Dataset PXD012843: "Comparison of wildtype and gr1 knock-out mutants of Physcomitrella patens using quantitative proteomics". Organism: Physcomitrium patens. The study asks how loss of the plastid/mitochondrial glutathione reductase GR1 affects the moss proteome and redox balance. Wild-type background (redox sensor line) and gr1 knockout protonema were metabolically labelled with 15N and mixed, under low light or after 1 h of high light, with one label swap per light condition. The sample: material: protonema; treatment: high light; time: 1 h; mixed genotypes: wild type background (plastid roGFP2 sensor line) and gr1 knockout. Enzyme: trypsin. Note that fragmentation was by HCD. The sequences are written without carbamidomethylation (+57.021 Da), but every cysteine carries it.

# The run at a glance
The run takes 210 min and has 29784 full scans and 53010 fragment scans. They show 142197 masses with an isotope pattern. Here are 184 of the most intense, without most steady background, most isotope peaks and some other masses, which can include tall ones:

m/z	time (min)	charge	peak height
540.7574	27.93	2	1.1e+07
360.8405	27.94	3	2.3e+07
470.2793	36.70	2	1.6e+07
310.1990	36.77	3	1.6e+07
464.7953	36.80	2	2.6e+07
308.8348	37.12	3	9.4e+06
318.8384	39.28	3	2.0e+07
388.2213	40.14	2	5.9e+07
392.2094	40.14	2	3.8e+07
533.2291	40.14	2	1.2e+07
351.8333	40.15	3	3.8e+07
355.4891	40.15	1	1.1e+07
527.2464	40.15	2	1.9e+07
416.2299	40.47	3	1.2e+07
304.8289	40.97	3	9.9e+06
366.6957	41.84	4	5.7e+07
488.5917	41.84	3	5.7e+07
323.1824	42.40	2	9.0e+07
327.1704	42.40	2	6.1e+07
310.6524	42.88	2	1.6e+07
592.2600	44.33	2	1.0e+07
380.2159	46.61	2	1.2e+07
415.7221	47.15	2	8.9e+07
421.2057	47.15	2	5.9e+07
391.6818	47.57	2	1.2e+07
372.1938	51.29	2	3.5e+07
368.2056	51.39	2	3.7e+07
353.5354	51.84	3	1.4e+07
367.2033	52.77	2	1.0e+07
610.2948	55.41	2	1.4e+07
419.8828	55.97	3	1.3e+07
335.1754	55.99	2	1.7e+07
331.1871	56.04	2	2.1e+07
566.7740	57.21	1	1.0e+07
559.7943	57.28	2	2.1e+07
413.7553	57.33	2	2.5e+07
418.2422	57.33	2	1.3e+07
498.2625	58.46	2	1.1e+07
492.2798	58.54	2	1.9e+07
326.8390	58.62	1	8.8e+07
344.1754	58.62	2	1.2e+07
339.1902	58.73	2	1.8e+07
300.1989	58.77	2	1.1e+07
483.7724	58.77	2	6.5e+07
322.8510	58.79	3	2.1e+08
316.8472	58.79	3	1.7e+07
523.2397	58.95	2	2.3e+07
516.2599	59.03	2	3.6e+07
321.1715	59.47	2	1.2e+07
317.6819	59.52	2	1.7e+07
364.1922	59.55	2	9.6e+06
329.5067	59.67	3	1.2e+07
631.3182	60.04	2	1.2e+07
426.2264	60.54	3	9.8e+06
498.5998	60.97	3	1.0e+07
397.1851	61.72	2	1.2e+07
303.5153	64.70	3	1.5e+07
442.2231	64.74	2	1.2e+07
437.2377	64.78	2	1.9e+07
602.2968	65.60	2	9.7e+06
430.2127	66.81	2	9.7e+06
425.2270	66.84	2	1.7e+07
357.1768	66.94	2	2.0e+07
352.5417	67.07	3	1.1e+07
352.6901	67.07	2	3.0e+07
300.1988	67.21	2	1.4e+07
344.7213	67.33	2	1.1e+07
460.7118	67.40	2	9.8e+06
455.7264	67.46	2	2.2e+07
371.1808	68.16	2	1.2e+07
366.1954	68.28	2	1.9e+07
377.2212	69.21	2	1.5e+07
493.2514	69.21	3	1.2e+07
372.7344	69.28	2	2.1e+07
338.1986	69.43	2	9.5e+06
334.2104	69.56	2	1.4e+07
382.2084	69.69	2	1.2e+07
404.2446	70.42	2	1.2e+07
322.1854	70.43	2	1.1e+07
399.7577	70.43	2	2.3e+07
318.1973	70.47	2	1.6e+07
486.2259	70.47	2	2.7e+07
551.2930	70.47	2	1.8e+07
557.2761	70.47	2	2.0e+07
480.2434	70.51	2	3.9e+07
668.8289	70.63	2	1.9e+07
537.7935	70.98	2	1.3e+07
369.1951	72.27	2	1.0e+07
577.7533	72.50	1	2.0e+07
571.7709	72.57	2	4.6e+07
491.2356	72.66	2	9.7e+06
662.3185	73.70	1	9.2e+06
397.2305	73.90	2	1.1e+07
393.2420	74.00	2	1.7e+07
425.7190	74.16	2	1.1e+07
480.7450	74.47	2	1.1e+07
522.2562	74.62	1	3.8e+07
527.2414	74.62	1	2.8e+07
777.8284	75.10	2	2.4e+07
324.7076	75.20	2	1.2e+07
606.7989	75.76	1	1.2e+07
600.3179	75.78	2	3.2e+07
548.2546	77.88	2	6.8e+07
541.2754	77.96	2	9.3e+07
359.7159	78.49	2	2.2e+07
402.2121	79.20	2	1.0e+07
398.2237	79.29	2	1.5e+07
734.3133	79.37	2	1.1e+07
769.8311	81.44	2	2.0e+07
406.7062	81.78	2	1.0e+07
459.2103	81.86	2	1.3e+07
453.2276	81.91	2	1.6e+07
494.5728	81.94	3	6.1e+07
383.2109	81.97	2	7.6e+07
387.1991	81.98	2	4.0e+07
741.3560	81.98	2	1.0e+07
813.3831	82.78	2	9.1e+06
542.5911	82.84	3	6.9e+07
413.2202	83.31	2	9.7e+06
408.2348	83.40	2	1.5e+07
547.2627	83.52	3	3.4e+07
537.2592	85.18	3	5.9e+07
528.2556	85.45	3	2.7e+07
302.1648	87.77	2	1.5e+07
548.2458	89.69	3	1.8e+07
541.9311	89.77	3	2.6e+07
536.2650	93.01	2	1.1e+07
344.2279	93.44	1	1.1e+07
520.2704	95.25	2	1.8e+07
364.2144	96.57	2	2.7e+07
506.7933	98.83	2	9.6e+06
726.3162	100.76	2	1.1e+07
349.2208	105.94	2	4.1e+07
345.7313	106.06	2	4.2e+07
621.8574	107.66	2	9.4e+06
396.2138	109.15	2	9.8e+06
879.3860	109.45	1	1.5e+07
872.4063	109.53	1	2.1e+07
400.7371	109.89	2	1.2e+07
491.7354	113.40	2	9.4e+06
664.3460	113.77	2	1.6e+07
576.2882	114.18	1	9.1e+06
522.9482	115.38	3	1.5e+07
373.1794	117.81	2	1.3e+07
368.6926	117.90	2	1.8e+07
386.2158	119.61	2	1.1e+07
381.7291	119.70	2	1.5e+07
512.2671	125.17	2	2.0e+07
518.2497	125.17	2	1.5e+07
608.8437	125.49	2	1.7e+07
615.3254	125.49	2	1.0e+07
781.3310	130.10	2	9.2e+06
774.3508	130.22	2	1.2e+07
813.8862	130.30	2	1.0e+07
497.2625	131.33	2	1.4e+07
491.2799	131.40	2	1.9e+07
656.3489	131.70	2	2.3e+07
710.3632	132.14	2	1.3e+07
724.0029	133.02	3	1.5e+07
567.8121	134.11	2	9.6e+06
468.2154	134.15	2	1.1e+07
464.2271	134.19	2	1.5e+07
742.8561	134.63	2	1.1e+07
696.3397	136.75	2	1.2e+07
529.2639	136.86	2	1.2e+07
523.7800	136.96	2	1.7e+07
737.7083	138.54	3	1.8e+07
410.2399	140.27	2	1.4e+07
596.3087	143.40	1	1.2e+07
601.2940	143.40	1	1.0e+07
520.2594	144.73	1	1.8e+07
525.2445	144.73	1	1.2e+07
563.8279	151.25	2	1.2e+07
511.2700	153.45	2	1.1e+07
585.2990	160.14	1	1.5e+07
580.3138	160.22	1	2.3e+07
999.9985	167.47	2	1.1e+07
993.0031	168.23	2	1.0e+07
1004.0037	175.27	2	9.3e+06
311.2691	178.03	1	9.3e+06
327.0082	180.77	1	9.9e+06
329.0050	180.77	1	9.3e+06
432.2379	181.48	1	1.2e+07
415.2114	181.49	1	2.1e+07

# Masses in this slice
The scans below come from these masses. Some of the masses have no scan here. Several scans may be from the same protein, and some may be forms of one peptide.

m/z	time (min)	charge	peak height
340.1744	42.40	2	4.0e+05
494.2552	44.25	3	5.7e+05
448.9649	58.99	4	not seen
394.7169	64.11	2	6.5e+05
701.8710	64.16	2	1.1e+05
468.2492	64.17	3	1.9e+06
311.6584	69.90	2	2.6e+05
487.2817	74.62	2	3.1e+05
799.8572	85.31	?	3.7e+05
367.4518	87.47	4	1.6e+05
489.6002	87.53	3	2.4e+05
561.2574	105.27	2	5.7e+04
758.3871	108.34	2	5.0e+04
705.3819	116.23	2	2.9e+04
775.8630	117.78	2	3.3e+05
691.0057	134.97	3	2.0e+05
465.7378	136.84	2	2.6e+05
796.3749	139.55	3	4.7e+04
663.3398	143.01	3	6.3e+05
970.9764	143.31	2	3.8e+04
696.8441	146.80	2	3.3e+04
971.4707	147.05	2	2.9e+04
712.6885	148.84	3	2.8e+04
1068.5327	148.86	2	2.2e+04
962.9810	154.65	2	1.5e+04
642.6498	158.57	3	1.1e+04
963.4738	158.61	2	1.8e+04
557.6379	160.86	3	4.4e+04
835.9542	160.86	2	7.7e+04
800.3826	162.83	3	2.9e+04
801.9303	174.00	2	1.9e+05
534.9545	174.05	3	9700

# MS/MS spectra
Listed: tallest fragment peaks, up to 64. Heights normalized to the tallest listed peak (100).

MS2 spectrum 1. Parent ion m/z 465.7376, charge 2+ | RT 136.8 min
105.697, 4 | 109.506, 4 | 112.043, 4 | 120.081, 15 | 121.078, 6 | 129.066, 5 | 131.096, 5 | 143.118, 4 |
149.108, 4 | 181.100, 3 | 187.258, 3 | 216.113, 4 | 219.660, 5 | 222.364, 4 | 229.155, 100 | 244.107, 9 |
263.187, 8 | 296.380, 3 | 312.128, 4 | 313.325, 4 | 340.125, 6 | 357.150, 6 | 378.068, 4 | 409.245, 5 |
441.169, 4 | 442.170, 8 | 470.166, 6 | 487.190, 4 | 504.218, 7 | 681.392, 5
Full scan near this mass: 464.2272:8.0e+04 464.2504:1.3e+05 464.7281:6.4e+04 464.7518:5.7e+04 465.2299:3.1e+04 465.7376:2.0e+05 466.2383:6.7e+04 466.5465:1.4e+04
Peptide: AGNNFPTPL
Estimated probability: 0.98
From: aspartate-semialdehyde dehydrogenase (LOC112282327, A0A7I3ZHY3)
Peak assignments: y(2) +PL = 229.155 | b(2) +AG = 129.066 | b(4) +NN = 357.150 | b(5) +F = 504.218 | y(4)-H2O = 409.245 | b(4)-NH3 = 340.125 | b(5)-NH3 = 487.190 | immonium F = 120.081

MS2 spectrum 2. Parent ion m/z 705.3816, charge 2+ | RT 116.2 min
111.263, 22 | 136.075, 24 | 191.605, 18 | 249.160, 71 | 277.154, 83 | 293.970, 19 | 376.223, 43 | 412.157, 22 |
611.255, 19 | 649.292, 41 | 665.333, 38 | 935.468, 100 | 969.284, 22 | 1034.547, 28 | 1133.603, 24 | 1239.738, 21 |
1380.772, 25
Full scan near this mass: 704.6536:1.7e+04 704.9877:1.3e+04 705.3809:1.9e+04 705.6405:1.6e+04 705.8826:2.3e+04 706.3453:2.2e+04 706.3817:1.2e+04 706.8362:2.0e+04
Peptide: YIVVGGGVAGGYAAR
Estimated probability: 0.90
From: monodehydroascorbate reductase (NADH) (Mdhar2, Q2I827)
Peak assignments: y(7) = 665.333 | y(11) = 935.468 | y(13) +VV = 1133.603 | b(2) +YI = 277.154 | b(3) +V = 376.223 | a(2) = 249.160 | immonium Y = 136.075

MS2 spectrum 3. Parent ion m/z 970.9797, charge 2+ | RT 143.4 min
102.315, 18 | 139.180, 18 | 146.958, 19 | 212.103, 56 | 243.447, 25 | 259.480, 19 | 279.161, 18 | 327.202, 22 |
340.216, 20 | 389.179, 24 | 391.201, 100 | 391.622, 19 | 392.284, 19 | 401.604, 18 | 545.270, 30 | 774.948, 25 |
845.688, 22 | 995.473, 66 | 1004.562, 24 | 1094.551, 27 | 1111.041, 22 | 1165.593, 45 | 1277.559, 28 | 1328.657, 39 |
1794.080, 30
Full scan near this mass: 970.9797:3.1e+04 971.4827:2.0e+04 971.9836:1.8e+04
Peptide: TSNPNVYAVGDIATFPM(ox)K
Estimated probability: 0.90
From: a variant or close relative of monodehydroascorbate reductase (NADH) (Mdhar2, Q2I827)
Peak assignments: y(3) +PM(ox)K = 391.201 | y(10) = 1094.551 | y(11) +A = 1165.593 | y(12) +Y = 1328.657 | y(3)-CH4SO = 327.202 | internal-PNVYA = 545.270

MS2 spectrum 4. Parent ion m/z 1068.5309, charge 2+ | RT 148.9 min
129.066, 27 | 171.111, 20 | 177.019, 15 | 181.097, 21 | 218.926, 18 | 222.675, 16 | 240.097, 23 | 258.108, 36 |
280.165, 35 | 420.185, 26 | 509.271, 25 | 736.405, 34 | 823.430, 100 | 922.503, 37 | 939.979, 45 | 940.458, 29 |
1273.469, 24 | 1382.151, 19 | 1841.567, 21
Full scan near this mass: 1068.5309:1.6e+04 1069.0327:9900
Peptide: EQPTVNSTDELVSGGLGFASK
Estimated probability: 0.90
From: a variant or close relative of monodehydroascorbate reductase (NADH) (Mdhar2, Q2I827)
Peak assignments: y(5) = 509.271 | y(8) +GGL = 736.405 | y(9) +S = 823.430 | y(10) +V = 922.503 | y(19)^2+ = 939.979 | b(2) +EQ = 258.108 | b(2)-H2O = 240.097 | internal-GL = 171.111

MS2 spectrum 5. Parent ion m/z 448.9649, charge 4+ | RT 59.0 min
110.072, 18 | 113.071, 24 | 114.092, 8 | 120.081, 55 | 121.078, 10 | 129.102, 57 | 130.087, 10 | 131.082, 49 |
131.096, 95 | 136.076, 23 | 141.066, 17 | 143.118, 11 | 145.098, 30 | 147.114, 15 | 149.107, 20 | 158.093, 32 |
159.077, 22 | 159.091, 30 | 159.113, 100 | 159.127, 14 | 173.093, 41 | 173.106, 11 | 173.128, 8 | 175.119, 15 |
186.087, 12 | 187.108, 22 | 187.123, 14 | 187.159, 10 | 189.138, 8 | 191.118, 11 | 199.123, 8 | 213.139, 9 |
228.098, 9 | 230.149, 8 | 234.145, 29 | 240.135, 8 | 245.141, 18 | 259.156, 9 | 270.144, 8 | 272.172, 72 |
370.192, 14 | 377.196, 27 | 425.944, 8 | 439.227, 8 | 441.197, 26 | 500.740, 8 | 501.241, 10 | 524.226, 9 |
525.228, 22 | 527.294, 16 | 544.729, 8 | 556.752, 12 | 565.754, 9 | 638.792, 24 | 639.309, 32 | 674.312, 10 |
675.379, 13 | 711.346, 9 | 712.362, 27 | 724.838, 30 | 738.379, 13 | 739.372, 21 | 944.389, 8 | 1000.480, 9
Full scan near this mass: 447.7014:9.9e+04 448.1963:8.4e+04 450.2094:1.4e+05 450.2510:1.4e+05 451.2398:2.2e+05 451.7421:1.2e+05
Peptide: GTSVTAFEKDDN(deam)GHVSK
Estimated probability: 0.90
From: monodehydroascorbate reductase (NADH) (Mdhar2, Q2I827)
Peak assignments: y(1) +K = 147.114 | y(2) +S = 234.145 | y(5) +GHV = 527.294 | y(9) = 1000.480 | y(9)^2+ = 500.740 | y(11)^2+ +FE = 638.792 | y(12)^2+ +A = 674.312 | y(13)^2+ +T = 724.838 | b(2) +GT = 159.077 | y(1)-H2O = 129.102 | y(1)-NH3 = 130.087 | y(10)-NH3^2+ = 556.752 | b(2)-H2O = 141.066 | b(3)-H2O = 228.098 | a(2) = 131.082 | immonium H = 110.072 | immonium F = 120.081

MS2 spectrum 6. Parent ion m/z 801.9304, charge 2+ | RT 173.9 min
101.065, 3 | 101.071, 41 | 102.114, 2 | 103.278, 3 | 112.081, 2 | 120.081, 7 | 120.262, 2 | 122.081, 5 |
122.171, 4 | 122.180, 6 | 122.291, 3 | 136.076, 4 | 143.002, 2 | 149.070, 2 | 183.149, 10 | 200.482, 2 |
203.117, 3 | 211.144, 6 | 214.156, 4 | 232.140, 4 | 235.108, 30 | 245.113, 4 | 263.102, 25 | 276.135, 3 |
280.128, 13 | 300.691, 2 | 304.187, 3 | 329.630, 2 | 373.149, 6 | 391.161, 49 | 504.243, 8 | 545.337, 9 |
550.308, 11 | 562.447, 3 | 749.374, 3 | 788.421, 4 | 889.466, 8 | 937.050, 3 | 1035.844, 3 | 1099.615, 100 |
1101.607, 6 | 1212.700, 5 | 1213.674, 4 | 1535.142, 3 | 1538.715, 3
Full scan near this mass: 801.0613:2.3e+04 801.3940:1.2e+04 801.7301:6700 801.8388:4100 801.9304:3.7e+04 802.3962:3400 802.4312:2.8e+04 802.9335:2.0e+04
Peptide: DFQIPLTGADSIIGR
Estimated probability: 0.99
From: Superoxide dismutase [Cu-Zn] (PHYPA_025282, A0A2K1IVN7)
Peak assignments: y(2) +GR = 232.140 | y(5) +SII = 545.337 | y(8) +GAD = 788.421 | y(9) +T = 889.466 | y(11) +PL = 1099.615 | y(11)^2+ = 550.308 | y(12) +I = 1212.700 | b(2) +DF = 263.102 | b(3) +Q = 391.161 | b(4) +I = 504.243 | b(3)-H2O = 373.149 | a(2) = 235.108 | internal-IP-CO = 183.149 | internal-IP = 211.144 | internal-FQ = 276.135 | immonium Q = 101.071 | immonium F = 120.081

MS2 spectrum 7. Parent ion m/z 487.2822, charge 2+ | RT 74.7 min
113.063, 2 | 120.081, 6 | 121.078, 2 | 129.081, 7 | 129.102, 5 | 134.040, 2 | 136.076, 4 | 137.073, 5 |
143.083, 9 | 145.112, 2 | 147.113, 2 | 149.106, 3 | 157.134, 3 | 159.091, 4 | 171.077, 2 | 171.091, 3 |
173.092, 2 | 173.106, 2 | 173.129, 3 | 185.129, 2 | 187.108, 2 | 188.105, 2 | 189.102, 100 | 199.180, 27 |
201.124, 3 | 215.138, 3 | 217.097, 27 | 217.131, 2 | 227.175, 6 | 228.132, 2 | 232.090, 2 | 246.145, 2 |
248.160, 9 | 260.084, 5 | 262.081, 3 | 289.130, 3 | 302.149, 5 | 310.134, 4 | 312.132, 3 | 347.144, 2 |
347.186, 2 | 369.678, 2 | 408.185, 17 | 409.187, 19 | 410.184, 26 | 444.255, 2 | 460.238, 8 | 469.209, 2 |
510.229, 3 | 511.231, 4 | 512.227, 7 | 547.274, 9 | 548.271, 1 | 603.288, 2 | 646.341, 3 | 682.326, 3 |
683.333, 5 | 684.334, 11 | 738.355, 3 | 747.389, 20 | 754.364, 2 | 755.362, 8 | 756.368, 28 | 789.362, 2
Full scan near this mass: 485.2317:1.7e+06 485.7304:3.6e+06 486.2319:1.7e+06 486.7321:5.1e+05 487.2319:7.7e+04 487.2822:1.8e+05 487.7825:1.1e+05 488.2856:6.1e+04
Peptide: LITVSPDTK
Estimated probability: 0.99
From: CBS domain-containing protein (LOC112293903, A9REC2)
Peak assignments: y(1) +K = 147.113 | y(2) +T = 248.160 | y(4) +PD = 460.238 | y(5) +S = 547.274 | y(6) +V = 646.341 | y(7) +T = 747.389 | b(2) +LI = 227.175 | y(1)-H2O = 129.102 | a(2) = 199.180

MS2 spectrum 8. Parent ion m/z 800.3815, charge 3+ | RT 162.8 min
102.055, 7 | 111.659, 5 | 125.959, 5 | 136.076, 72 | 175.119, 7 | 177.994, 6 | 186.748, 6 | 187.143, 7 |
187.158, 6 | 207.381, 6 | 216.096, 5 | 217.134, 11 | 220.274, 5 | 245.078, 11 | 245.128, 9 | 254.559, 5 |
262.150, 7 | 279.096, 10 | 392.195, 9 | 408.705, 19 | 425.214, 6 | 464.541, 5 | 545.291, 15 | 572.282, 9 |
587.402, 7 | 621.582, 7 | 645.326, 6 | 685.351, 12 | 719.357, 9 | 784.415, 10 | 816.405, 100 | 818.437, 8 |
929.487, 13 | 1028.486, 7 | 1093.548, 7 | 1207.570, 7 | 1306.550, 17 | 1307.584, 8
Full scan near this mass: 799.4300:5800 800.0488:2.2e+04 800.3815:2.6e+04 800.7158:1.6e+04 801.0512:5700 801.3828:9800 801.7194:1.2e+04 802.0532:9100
Peptide: AAEKGEVVDEYDYLPFFYSR picked at isotope +1
Estimated probability: 0.99
From: monodehydroascorbate reductase (NADH) (Mdhar2, Q2I827)
Peak assignments: y(1) +R = 175.119 | y(2) +S = 262.150 | y(3) +Y = 425.214 | y(4) +F = 572.282 | y(5) +F = 719.357 | y(6) +P = 816.405 | y(6)^2+ = 408.705 | y(7) +L = 929.487 | y(9) +DY = 1207.570 | b(7) = 685.351 | b(8) +V = 784.415 | b(10) +DE = 1028.486 | internal-PF-CO = 217.134 | internal-DE = 245.078 | internal-PF = 245.128 | internal-YD = 279.096 | internal-PFF = 392.195 | immonium E = 102.055 | immonium Y = 136.076

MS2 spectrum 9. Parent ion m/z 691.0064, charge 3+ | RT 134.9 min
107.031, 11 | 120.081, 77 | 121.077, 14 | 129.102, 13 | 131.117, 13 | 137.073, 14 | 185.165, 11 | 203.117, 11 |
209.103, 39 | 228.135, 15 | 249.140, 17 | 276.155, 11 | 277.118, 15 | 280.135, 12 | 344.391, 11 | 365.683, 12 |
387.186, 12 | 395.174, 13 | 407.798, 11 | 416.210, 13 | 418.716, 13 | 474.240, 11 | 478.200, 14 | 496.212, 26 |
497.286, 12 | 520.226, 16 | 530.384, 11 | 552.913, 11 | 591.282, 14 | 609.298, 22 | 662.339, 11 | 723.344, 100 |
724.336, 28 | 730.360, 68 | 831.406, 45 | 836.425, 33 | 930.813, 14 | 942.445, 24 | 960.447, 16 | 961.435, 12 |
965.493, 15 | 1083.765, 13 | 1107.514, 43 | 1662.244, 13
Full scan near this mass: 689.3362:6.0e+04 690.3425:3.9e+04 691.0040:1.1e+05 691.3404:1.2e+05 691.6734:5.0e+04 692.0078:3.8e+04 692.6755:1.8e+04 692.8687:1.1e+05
Peptide: AHAESINLQFETPLDEEK
Estimated probability: 0.99
From: aspartate-semialdehyde dehydrogenase (LOC112282327, A0A7I3ZHY3)
Peak assignments: y(2) +EK = 276.155 | y(4) +DE = 520.226 | y(6) +PL = 730.360 | y(6)^2+ = 365.683 | y(7) +T = 831.406 | y(7)^2+ = 416.210 | y(8) +E = 960.447 | y(9) +F = 1107.514 | b(2) +AH = 209.103 | b(5) +AES = 496.212 | b(6) +I = 609.298 | b(7) +N = 723.344 | b(8) +L = 836.425 | b(8)^2+ = 418.716 | y(1)-H2O = 129.102 | y(3)-H2O = 387.186 | y(8)-H2O = 942.445 | b(5)-H2O = 478.200 | b(6)-H2O = 591.282 | b(9)-NH3^2+ = 474.240 | internal-IN = 228.135 | internal-FE = 277.118 | immonium F = 120.081

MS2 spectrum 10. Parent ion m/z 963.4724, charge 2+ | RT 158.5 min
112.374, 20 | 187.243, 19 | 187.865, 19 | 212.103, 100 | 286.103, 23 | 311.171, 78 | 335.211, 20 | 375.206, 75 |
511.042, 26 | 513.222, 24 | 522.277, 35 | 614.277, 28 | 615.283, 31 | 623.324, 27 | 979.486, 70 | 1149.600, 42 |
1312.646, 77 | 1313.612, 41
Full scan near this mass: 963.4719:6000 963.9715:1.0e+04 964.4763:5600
Peptide: TSDPNVYAVGDIATFPMK
Estimated probability: 0.90
From: monodehydroascorbate reductase (NADH) (Mdhar2, Q2I827)
Peak assignments: y(3) +PMK = 375.206 | y(4) +F = 522.277 | y(5) +T = 623.324 | y(9) = 979.486 | y(11) +AV = 1149.600 | y(12) +Y = 1312.646 | b(6) = 614.277 | b(3)-H2O = 286.103 | internal-PN = 212.103 | internal-PNV = 311.171

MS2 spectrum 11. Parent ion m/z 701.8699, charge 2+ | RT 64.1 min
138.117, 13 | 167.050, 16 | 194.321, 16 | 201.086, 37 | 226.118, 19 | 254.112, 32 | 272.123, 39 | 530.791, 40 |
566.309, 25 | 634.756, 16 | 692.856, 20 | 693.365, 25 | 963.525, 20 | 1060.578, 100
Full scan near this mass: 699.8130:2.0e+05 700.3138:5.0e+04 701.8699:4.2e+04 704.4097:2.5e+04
Peptide: EAAAPYERPALSK
Estimated probability: 0.90
From: monodehydroascorbate reductase (NADH) (Mdhar2, Q2I827)
Peak assignments: y(8) = 963.525 | y(9) +P = 1060.578 | y(9)^2+ = 530.791 | y(10)^2+ +A = 566.309 | b(2) +EA = 201.086 | b(3) +A = 272.123 | b(3)-H2O = 254.112 | parent-H2O^2+ = 692.856

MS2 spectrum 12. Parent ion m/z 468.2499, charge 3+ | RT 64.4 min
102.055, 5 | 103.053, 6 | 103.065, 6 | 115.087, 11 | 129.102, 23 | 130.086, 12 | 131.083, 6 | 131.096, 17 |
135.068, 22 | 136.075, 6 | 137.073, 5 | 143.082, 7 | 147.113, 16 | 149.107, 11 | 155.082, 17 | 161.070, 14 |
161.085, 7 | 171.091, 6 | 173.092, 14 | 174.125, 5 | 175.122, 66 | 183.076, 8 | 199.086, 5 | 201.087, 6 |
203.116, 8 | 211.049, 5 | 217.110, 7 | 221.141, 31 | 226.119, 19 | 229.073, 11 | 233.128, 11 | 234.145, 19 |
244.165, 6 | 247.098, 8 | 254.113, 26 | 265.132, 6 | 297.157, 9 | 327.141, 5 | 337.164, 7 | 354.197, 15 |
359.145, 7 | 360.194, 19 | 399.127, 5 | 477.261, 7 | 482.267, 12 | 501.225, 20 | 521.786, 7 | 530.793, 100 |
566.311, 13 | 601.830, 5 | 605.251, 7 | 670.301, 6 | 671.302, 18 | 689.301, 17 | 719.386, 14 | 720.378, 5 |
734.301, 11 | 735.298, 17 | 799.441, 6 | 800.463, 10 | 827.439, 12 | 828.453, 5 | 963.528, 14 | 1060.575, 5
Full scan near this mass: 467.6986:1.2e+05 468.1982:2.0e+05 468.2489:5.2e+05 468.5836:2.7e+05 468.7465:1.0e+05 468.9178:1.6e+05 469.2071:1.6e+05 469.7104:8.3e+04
Same neutral mass as scan 11, at another charge and at about the same time. The peaks in common include scan 11's b(2), y(8), y(9), y(9)^2+ and y(10)^2+.
Peptide: EAAAPYERPALSK
Estimated probability: 0.99
From: monodehydroascorbate reductase (NADH) (Mdhar2, Q2I827)
Peak assignments: y(1) +K = 147.113 | y(2) +S = 234.145 | y(7) = 800.463 | y(8) +Y = 963.528 | y(8)^2+ = 482.267 | y(9) +P = 1060.575 | y(9)^2+ = 530.793 | y(10)^2+ +A = 566.311 | y(11)^2+ +A = 601.830 | b(2) +EA = 201.087 | y(1)-H2O = 129.102 | y(1)-NH3 = 130.086 | y(9)-H2O^2+ = 521.786 | b(2)-H2O = 183.076 | b(3)-H2O = 254.113 | a(1) = 102.055 | a(2) = 173.092 | immonium Y = 136.075

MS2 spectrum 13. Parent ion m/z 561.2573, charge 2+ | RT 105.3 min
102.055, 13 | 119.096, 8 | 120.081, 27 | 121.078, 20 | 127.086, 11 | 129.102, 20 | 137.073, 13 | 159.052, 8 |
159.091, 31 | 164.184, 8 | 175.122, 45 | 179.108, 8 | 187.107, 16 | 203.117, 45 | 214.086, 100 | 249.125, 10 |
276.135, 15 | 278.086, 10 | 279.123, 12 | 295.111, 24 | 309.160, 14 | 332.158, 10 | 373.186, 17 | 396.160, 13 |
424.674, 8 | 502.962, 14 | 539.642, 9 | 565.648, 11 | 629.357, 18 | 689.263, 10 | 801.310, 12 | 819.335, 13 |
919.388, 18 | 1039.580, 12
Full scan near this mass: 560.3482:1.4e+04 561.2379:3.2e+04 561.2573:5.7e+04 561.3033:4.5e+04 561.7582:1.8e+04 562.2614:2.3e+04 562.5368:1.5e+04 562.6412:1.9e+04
Peptide: unknown

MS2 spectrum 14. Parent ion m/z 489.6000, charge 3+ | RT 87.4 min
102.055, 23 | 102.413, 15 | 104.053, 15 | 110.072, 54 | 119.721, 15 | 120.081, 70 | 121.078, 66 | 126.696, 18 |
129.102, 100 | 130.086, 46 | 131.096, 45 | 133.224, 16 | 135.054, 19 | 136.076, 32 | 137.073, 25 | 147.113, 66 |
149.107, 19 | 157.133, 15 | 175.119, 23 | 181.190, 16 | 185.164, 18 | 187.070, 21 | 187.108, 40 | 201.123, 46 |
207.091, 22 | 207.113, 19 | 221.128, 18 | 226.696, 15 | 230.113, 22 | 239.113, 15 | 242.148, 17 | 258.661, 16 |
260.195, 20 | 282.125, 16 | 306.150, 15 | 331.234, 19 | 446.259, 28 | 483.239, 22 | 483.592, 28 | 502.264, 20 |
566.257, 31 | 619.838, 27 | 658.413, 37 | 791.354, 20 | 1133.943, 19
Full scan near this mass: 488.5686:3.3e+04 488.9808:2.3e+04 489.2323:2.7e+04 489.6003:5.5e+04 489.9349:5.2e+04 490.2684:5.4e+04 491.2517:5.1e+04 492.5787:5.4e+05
Peptide: EVHEADKLVDAIK
Estimated probability: 0.99
From: monodehydroascorbate reductase (NADH) (Mdhar2, Q2I827)
Peak assignments: y(1) +K = 147.113 | y(2) +I = 260.195 | y(3) +A = 331.234 | y(4) +D = 446.259 | y(6) +LV = 658.413 | y(11)^2+ = 619.838 | b(5) = 566.257 | y(1)-H2O = 129.102 | y(1)-NH3 = 130.086 | b(9)-H2O^2+ = 502.264 | a(1) = 102.055 | a(2) = 201.123 | parent-H2O^3+ = 483.592 | immonium H = 110.072

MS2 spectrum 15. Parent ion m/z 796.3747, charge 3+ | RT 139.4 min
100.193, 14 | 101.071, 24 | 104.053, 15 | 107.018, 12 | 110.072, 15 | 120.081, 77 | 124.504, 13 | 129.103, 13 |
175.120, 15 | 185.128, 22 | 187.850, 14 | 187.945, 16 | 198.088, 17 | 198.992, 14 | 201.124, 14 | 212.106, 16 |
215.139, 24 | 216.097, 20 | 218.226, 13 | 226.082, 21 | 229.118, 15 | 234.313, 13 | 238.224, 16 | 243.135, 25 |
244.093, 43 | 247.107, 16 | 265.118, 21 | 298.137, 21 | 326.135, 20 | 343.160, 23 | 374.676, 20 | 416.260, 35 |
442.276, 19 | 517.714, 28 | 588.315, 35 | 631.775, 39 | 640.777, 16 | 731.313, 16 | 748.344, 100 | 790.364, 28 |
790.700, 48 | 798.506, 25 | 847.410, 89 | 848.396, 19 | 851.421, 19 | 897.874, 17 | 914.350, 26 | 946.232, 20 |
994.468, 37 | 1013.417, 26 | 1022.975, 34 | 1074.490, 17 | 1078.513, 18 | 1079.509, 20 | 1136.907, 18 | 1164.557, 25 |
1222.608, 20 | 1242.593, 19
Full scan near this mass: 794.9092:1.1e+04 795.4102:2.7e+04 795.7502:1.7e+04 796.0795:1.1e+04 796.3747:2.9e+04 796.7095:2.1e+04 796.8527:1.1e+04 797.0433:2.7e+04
Peptide: QDVSQEGNHGLDIFVCGDQIR
Estimated probability: 0.99
From: aspartate-semialdehyde dehydrogenase (LOC112282327, A0A7I3ZHY3)
Peak assignments: y(1) +R = 175.120 | y(3) +QI = 416.260 | y(5) +GD = 588.315 | y(6) +C = 748.344 | y(6)^2+ = 374.676 | y(7) +V = 847.410 | y(8) +F = 994.468 | y(10) +DI = 1222.608 | y(18)^2+ = 1022.975 | b(2) +QD = 244.093 | b(3) +V = 343.160 | b(12)^2+ = 640.777 | y(6)-NH3 = 731.313 | b(2)-H2O = 226.082 | b(3)-NH3 = 326.135 | b(10)-H2O^2+ = 517.714 | b(12)-H2O^2+ = 631.775 | a(1) = 101.071 | a(2) = 216.097 | parent-H2O^3+ = 790.364 | parent-NH3^3+ = 790.700 | internal-LD-CO = 201.124 | internal-LD = 229.118 | immonium H = 110.072 | immonium F = 120.081

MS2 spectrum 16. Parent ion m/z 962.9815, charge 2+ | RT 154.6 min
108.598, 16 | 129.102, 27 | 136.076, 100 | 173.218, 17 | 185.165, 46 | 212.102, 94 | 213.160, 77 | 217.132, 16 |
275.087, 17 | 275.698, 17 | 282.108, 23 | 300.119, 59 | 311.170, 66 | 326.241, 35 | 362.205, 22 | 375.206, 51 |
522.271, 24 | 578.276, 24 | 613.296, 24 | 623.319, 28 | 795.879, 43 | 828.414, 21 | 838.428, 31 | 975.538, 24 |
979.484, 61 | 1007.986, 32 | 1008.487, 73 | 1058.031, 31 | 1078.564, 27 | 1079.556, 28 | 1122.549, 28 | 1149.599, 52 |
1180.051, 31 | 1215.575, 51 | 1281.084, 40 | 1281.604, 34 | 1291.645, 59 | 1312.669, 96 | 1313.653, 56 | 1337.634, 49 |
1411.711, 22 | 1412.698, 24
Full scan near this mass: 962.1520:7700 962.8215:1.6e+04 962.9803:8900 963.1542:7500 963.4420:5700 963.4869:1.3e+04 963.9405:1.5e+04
Relative to scan 3, this peptide measures about 16.00 Da lighter. Shifted by that mass: that scan's y(3) to 375.206, y(10) to 1078.564, y(11) to 1149.599, y(12) to 1312.669.
Peptide: TSNPNVYAVGDIATFPMK
Estimated probability: 0.90
From: a variant or close relative of monodehydroascorbate reductase (NADH) (Mdhar2, Q2I827)
Peak assignments: y(3) +PMK = 375.206 | y(4) +F = 522.271 | y(5) +T = 623.319 | y(9) = 979.484 | y(10) +V = 1078.564 | y(11) +A = 1149.599 | y(12) +Y = 1312.669 | y(13) +V = 1411.711 | b(6) = 613.296 | y(1)-H2O = 129.102 | internal-PNV = 311.170 | immonium Y = 136.076

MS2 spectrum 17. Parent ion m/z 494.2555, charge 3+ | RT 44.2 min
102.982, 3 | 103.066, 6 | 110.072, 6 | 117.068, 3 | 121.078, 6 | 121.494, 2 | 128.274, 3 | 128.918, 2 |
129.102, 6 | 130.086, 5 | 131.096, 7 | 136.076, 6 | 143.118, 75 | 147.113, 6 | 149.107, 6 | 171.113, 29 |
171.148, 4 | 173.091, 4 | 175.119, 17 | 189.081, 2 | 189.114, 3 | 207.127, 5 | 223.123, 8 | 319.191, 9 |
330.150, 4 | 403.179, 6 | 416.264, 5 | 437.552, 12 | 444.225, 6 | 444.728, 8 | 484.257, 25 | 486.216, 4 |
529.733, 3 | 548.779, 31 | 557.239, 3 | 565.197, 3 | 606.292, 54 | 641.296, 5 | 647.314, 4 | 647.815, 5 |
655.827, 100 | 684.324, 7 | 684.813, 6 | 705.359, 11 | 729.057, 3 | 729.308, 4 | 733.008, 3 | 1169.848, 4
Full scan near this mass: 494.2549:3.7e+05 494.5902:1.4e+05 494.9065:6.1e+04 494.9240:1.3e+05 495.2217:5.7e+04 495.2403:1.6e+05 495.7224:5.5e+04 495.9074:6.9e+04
Peptide: AVVDEHREELQR
Estimated probability: 0.99
From: CBS domain-containing protein (LOC112293903, A9REC2)
Peak assignments: y(1) +R = 175.119 | y(3) +LQ = 416.264 | y(7)^2+ = 484.257 | y(8)^2+ +E = 548.779 | y(9)^2+ +D = 606.292 | y(10)^2+ +V = 655.827 | y(10)^3+ = 437.552 | y(11)^2+ +V = 705.359 | b(2) +AV = 171.113 | y(10)-NH3^2+ = 647.314 | a(2) = 143.118 | immonium H = 110.072 | y(10)-NH3^2+ M+1 = 647.815

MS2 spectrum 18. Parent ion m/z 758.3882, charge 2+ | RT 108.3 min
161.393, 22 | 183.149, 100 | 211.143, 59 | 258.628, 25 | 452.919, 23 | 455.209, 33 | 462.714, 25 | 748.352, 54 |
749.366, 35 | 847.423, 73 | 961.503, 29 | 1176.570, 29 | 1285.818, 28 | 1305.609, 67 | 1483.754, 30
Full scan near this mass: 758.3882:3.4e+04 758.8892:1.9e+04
Peptide: PLEDTIVNTGEATR
Estimated probability: 0.90
From: Glucose-1-phosphate adenylyltransferase (LOC112289034, A0A2K1JTM4)
Peak assignments: y(7) = 748.352 | y(8) +V = 847.423 | y(11) +DTI = 1176.570 | y(12) +E = 1305.609 | b(2) +PL = 211.143 | b(4) +ED = 455.209 | a(2) = 183.149 | parent-H2O^2+ = 749.366

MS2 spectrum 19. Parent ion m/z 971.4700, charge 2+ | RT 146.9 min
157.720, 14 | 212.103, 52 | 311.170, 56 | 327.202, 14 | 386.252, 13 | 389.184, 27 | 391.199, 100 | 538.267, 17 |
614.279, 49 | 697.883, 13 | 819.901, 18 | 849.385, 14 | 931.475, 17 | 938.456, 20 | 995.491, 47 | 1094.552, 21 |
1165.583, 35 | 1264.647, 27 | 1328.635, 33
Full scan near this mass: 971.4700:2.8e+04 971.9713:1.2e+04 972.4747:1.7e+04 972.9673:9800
Relative to scan 10, this peptide measures about 16.00 Da heavier. Recurring here: scan 10's b(6). Shifted by that mass: scan 10's y(3) to 391.199, y(4) to 538.267, y(9) to 995.491, y(11) to 1165.583, y(12) to 1328.635.
Peptide: TSDPNVYAVGDIATFPM(ox)K
Estimated probability: 0.90
From: monodehydroascorbate reductase (NADH) (Mdhar2, Q2I827)
Peak assignments: y(3) +PM(ox)K = 391.199 | y(4) +F = 538.267 | y(8) = 938.456 | y(9) +G = 995.491 | y(10) +V = 1094.552 | y(11) +A = 1165.583 | y(12) +Y = 1328.635 | y(15)^2+ +PNV = 819.901 | b(6) = 614.279 | y(3)-CH4SO = 327.202 | y(12)-CH4SO = 1264.647 | internal-PN = 212.103 | internal-PNV = 311.170

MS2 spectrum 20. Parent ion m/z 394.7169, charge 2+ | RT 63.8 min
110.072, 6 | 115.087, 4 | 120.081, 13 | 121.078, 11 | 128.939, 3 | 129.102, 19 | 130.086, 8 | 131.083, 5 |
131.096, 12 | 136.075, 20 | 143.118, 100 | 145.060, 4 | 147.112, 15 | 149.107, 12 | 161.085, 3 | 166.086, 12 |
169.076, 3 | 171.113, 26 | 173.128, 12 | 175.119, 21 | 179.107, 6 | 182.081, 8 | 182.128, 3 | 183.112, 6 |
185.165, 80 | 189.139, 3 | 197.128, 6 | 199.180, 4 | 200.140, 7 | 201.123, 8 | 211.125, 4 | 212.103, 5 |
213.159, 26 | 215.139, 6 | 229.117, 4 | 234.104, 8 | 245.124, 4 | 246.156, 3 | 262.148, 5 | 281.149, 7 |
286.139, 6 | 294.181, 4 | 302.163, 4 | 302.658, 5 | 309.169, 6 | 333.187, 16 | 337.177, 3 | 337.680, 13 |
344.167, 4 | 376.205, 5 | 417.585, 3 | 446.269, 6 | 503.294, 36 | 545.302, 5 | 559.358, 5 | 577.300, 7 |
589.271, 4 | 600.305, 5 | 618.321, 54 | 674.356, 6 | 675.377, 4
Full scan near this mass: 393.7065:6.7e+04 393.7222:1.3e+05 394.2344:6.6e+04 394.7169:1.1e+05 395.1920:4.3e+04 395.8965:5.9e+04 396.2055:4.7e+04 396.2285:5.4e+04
Peptide: GLDGLWK
Estimated probability: 0.75
From: XS domain-containing protein (PHYPA_008553, A0A2K1KEJ9), if the peptide is right
Peak assignments: y(1) +K = 147.112 | y(2) +W = 333.187 | y(3) +L = 446.269 | y(4) +G = 503.294 | y(5) +D = 618.321 | b(2) +GL = 171.113 | b(3) +D = 286.139 | y(1)-H2O = 129.102 | y(1)-NH3 = 130.086 | y(5)-H2O = 600.305 | a(2) = 143.118

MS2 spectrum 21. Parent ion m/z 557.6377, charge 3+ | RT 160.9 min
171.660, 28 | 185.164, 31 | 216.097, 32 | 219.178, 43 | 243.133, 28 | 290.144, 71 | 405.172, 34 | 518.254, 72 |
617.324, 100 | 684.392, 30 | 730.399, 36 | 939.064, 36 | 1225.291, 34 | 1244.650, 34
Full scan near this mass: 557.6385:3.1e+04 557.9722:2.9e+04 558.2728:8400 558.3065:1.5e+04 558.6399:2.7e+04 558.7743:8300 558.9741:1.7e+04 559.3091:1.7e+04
Peptide: EILSQAEGLIVIDDR
Estimated probability: 0.90
From: aspartate-semialdehyde dehydrogenase (LOC112282327, A0A7I3ZHY3)
Peak assignments: y(2) +DR = 290.144 | y(3) +D = 405.172 | y(4) +I = 518.254 | y(5) +V = 617.324 | y(6) +I = 730.399 | b(2) +EI = 243.133 | internal-SQ = 216.097

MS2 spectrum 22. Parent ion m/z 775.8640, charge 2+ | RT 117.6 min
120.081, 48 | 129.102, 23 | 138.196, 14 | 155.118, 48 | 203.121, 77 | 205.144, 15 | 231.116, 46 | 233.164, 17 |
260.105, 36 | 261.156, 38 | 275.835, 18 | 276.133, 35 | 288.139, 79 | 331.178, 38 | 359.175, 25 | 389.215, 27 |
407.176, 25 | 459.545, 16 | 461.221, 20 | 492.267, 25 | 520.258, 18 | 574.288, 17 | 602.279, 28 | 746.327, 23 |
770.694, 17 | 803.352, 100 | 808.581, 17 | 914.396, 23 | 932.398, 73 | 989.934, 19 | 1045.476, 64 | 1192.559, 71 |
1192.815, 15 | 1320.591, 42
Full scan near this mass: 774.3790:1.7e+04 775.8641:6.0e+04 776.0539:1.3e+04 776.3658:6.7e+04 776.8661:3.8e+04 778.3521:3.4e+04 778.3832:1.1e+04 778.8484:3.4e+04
Peptide: VMGAFLEGGSPDENK
Estimated probability: 0.99
From: monodehydroascorbate reductase (NADH) (Mdhar2, Q2I827)
Peak assignments: y(2) +NK = 261.156 | y(5) +PDE = 602.279 | y(7) +GS = 746.327 | y(8) +G = 803.352 | y(9) +E = 932.398 | y(10) +L = 1045.476 | y(11) +F = 1192.559 | y(13) +GA = 1320.591 | b(2) +VM = 231.116 | b(3) +G = 288.139 | b(4) +A = 359.175 | y(1)-H2O = 129.102 | y(9)-H2O = 914.396 | a(2) = 203.121 | a(4) = 331.178 | internal-MGA = 260.105 | internal-GAF = 276.133 | internal-MGAF = 407.176 | immonium F = 120.081

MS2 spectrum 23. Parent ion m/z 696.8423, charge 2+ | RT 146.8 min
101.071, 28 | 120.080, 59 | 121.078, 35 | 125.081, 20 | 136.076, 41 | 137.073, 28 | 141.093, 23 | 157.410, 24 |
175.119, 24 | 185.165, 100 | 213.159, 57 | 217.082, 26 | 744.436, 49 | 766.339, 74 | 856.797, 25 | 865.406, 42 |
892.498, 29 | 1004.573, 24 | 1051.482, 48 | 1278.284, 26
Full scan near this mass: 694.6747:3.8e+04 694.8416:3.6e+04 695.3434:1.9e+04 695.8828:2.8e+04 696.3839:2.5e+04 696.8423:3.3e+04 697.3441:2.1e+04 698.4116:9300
Peptide: IVEWVAEDFER
Estimated probability: 0.95
From: DNA-directed RNA polymerase (PpRpoA2, A9CP51)
Peak assignments: y(1) +R = 175.119 | y(6) = 766.339 | y(7) +V = 865.406 | y(8) +W = 1051.482 | b(2) +IV = 213.159 | a(2) = 185.165 | immonium F = 120.080

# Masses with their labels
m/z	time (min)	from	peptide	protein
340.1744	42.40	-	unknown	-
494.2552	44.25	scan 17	AVVDEHREELQR	CBS domain-containing protein (A9REC2)
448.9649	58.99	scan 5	GTSVTAFEKDDN(deam)GHVSK	Mdhar2
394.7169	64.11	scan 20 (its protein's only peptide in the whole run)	GLDGLWK (uncertain)	XS domain-containing protein (A0A2K1KEJ9), if the peptide is right (rests on one peptide)
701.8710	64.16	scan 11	EAAAPYERPALSK	Mdhar2
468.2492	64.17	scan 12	EAAAPYERPALSK	Mdhar2
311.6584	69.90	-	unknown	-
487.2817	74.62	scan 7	LITVSPDTK	CBS domain-containing protein (A9REC2)
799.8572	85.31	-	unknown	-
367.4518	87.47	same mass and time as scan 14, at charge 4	EVHEADKLVDAIK	Mdhar2
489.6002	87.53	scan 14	EVHEADKLVDAIK	Mdhar2
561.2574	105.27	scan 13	unknown	-
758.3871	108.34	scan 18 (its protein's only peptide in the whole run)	PLEDTIVNTGEATR	Glucose-1-phosphate adenylyltransferase (A0A2K1JTM4) (rests on one peptide)
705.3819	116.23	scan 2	YIVVGGGVAGGYAAR	Mdhar2
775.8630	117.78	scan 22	VMGAFLEGGSPDENK	Mdhar2
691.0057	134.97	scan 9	AHAESINLQFETPLDEEK	aspartate-semialdehyde dehydrogenase (A0A7I3ZHY3)
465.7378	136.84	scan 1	AGNNFPTPL	aspartate-semialdehyde dehydrogenase (A0A7I3ZHY3)
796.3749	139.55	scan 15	QDVSQEGNHGLDIFVCGDQIR	aspartate-semialdehyde dehydrogenase (A0A7I3ZHY3)
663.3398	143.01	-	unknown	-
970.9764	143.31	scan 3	TSNPNVYAVGDIATFPM(ox)K	a variant or close relative of Mdhar2
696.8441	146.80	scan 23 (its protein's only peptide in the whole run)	IVEWVAEDFER	PpRpoA2 (rests on one peptide)
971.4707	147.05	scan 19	TSDPNVYAVGDIATFPM(ox)K	Mdhar2
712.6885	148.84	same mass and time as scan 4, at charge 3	EQPTVNSTDELVSGGLGFASK	a variant or close relative of Mdhar2
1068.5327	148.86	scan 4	EQPTVNSTDELVSGGLGFASK	a variant or close relative of Mdhar2
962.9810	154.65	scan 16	TSNPNVYAVGDIATFPMK	a variant or close relative of Mdhar2
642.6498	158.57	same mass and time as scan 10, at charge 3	TSDPNVYAVGDIATFPMK	Mdhar2
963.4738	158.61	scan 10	TSDPNVYAVGDIATFPMK	Mdhar2
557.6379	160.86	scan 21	EILSQAEGLIVIDDR	aspartate-semialdehyde dehydrogenase (A0A7I3ZHY3)
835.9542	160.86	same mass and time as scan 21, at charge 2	EILSQAEGLIVIDDR	aspartate-semialdehyde dehydrogenase (A0A7I3ZHY3)
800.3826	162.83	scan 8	AAEKGEVVDEYDYLPFFYSR picked at isotope +1	Mdhar2
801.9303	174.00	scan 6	DFQIPLTGADSIIGR	Superoxide dismutase [Cu-Zn] (A0A2K1IVN7)
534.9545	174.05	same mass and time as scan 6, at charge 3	DFQIPLTGADSIIGR	Superoxide dismutase [Cu-Zn] (A0A2K1IVN7)

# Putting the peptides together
- Scans 1, 9, 15 and 21: 4 peptides of aspartate-semialdehyde dehydrogenase (LOC112282327, A0A7I3ZHY3). These scans cover residues 322-339, 342-365 and 380-400 of its 415 residues.
- Scans 2, 3, 4, 5, 8, 10, 11, 12, 14, 16, 19 and 22: 9 peptides of monodehydroascorbate reductase (NADH) (Mdhar2, Q2I827) or of its close relatives.
- Scans 7 and 17: 2 peptides of CBS domain-containing protein (LOC112293903, A9REC2). These scans cover residues 144-152 and 188-199 of its 208 residues.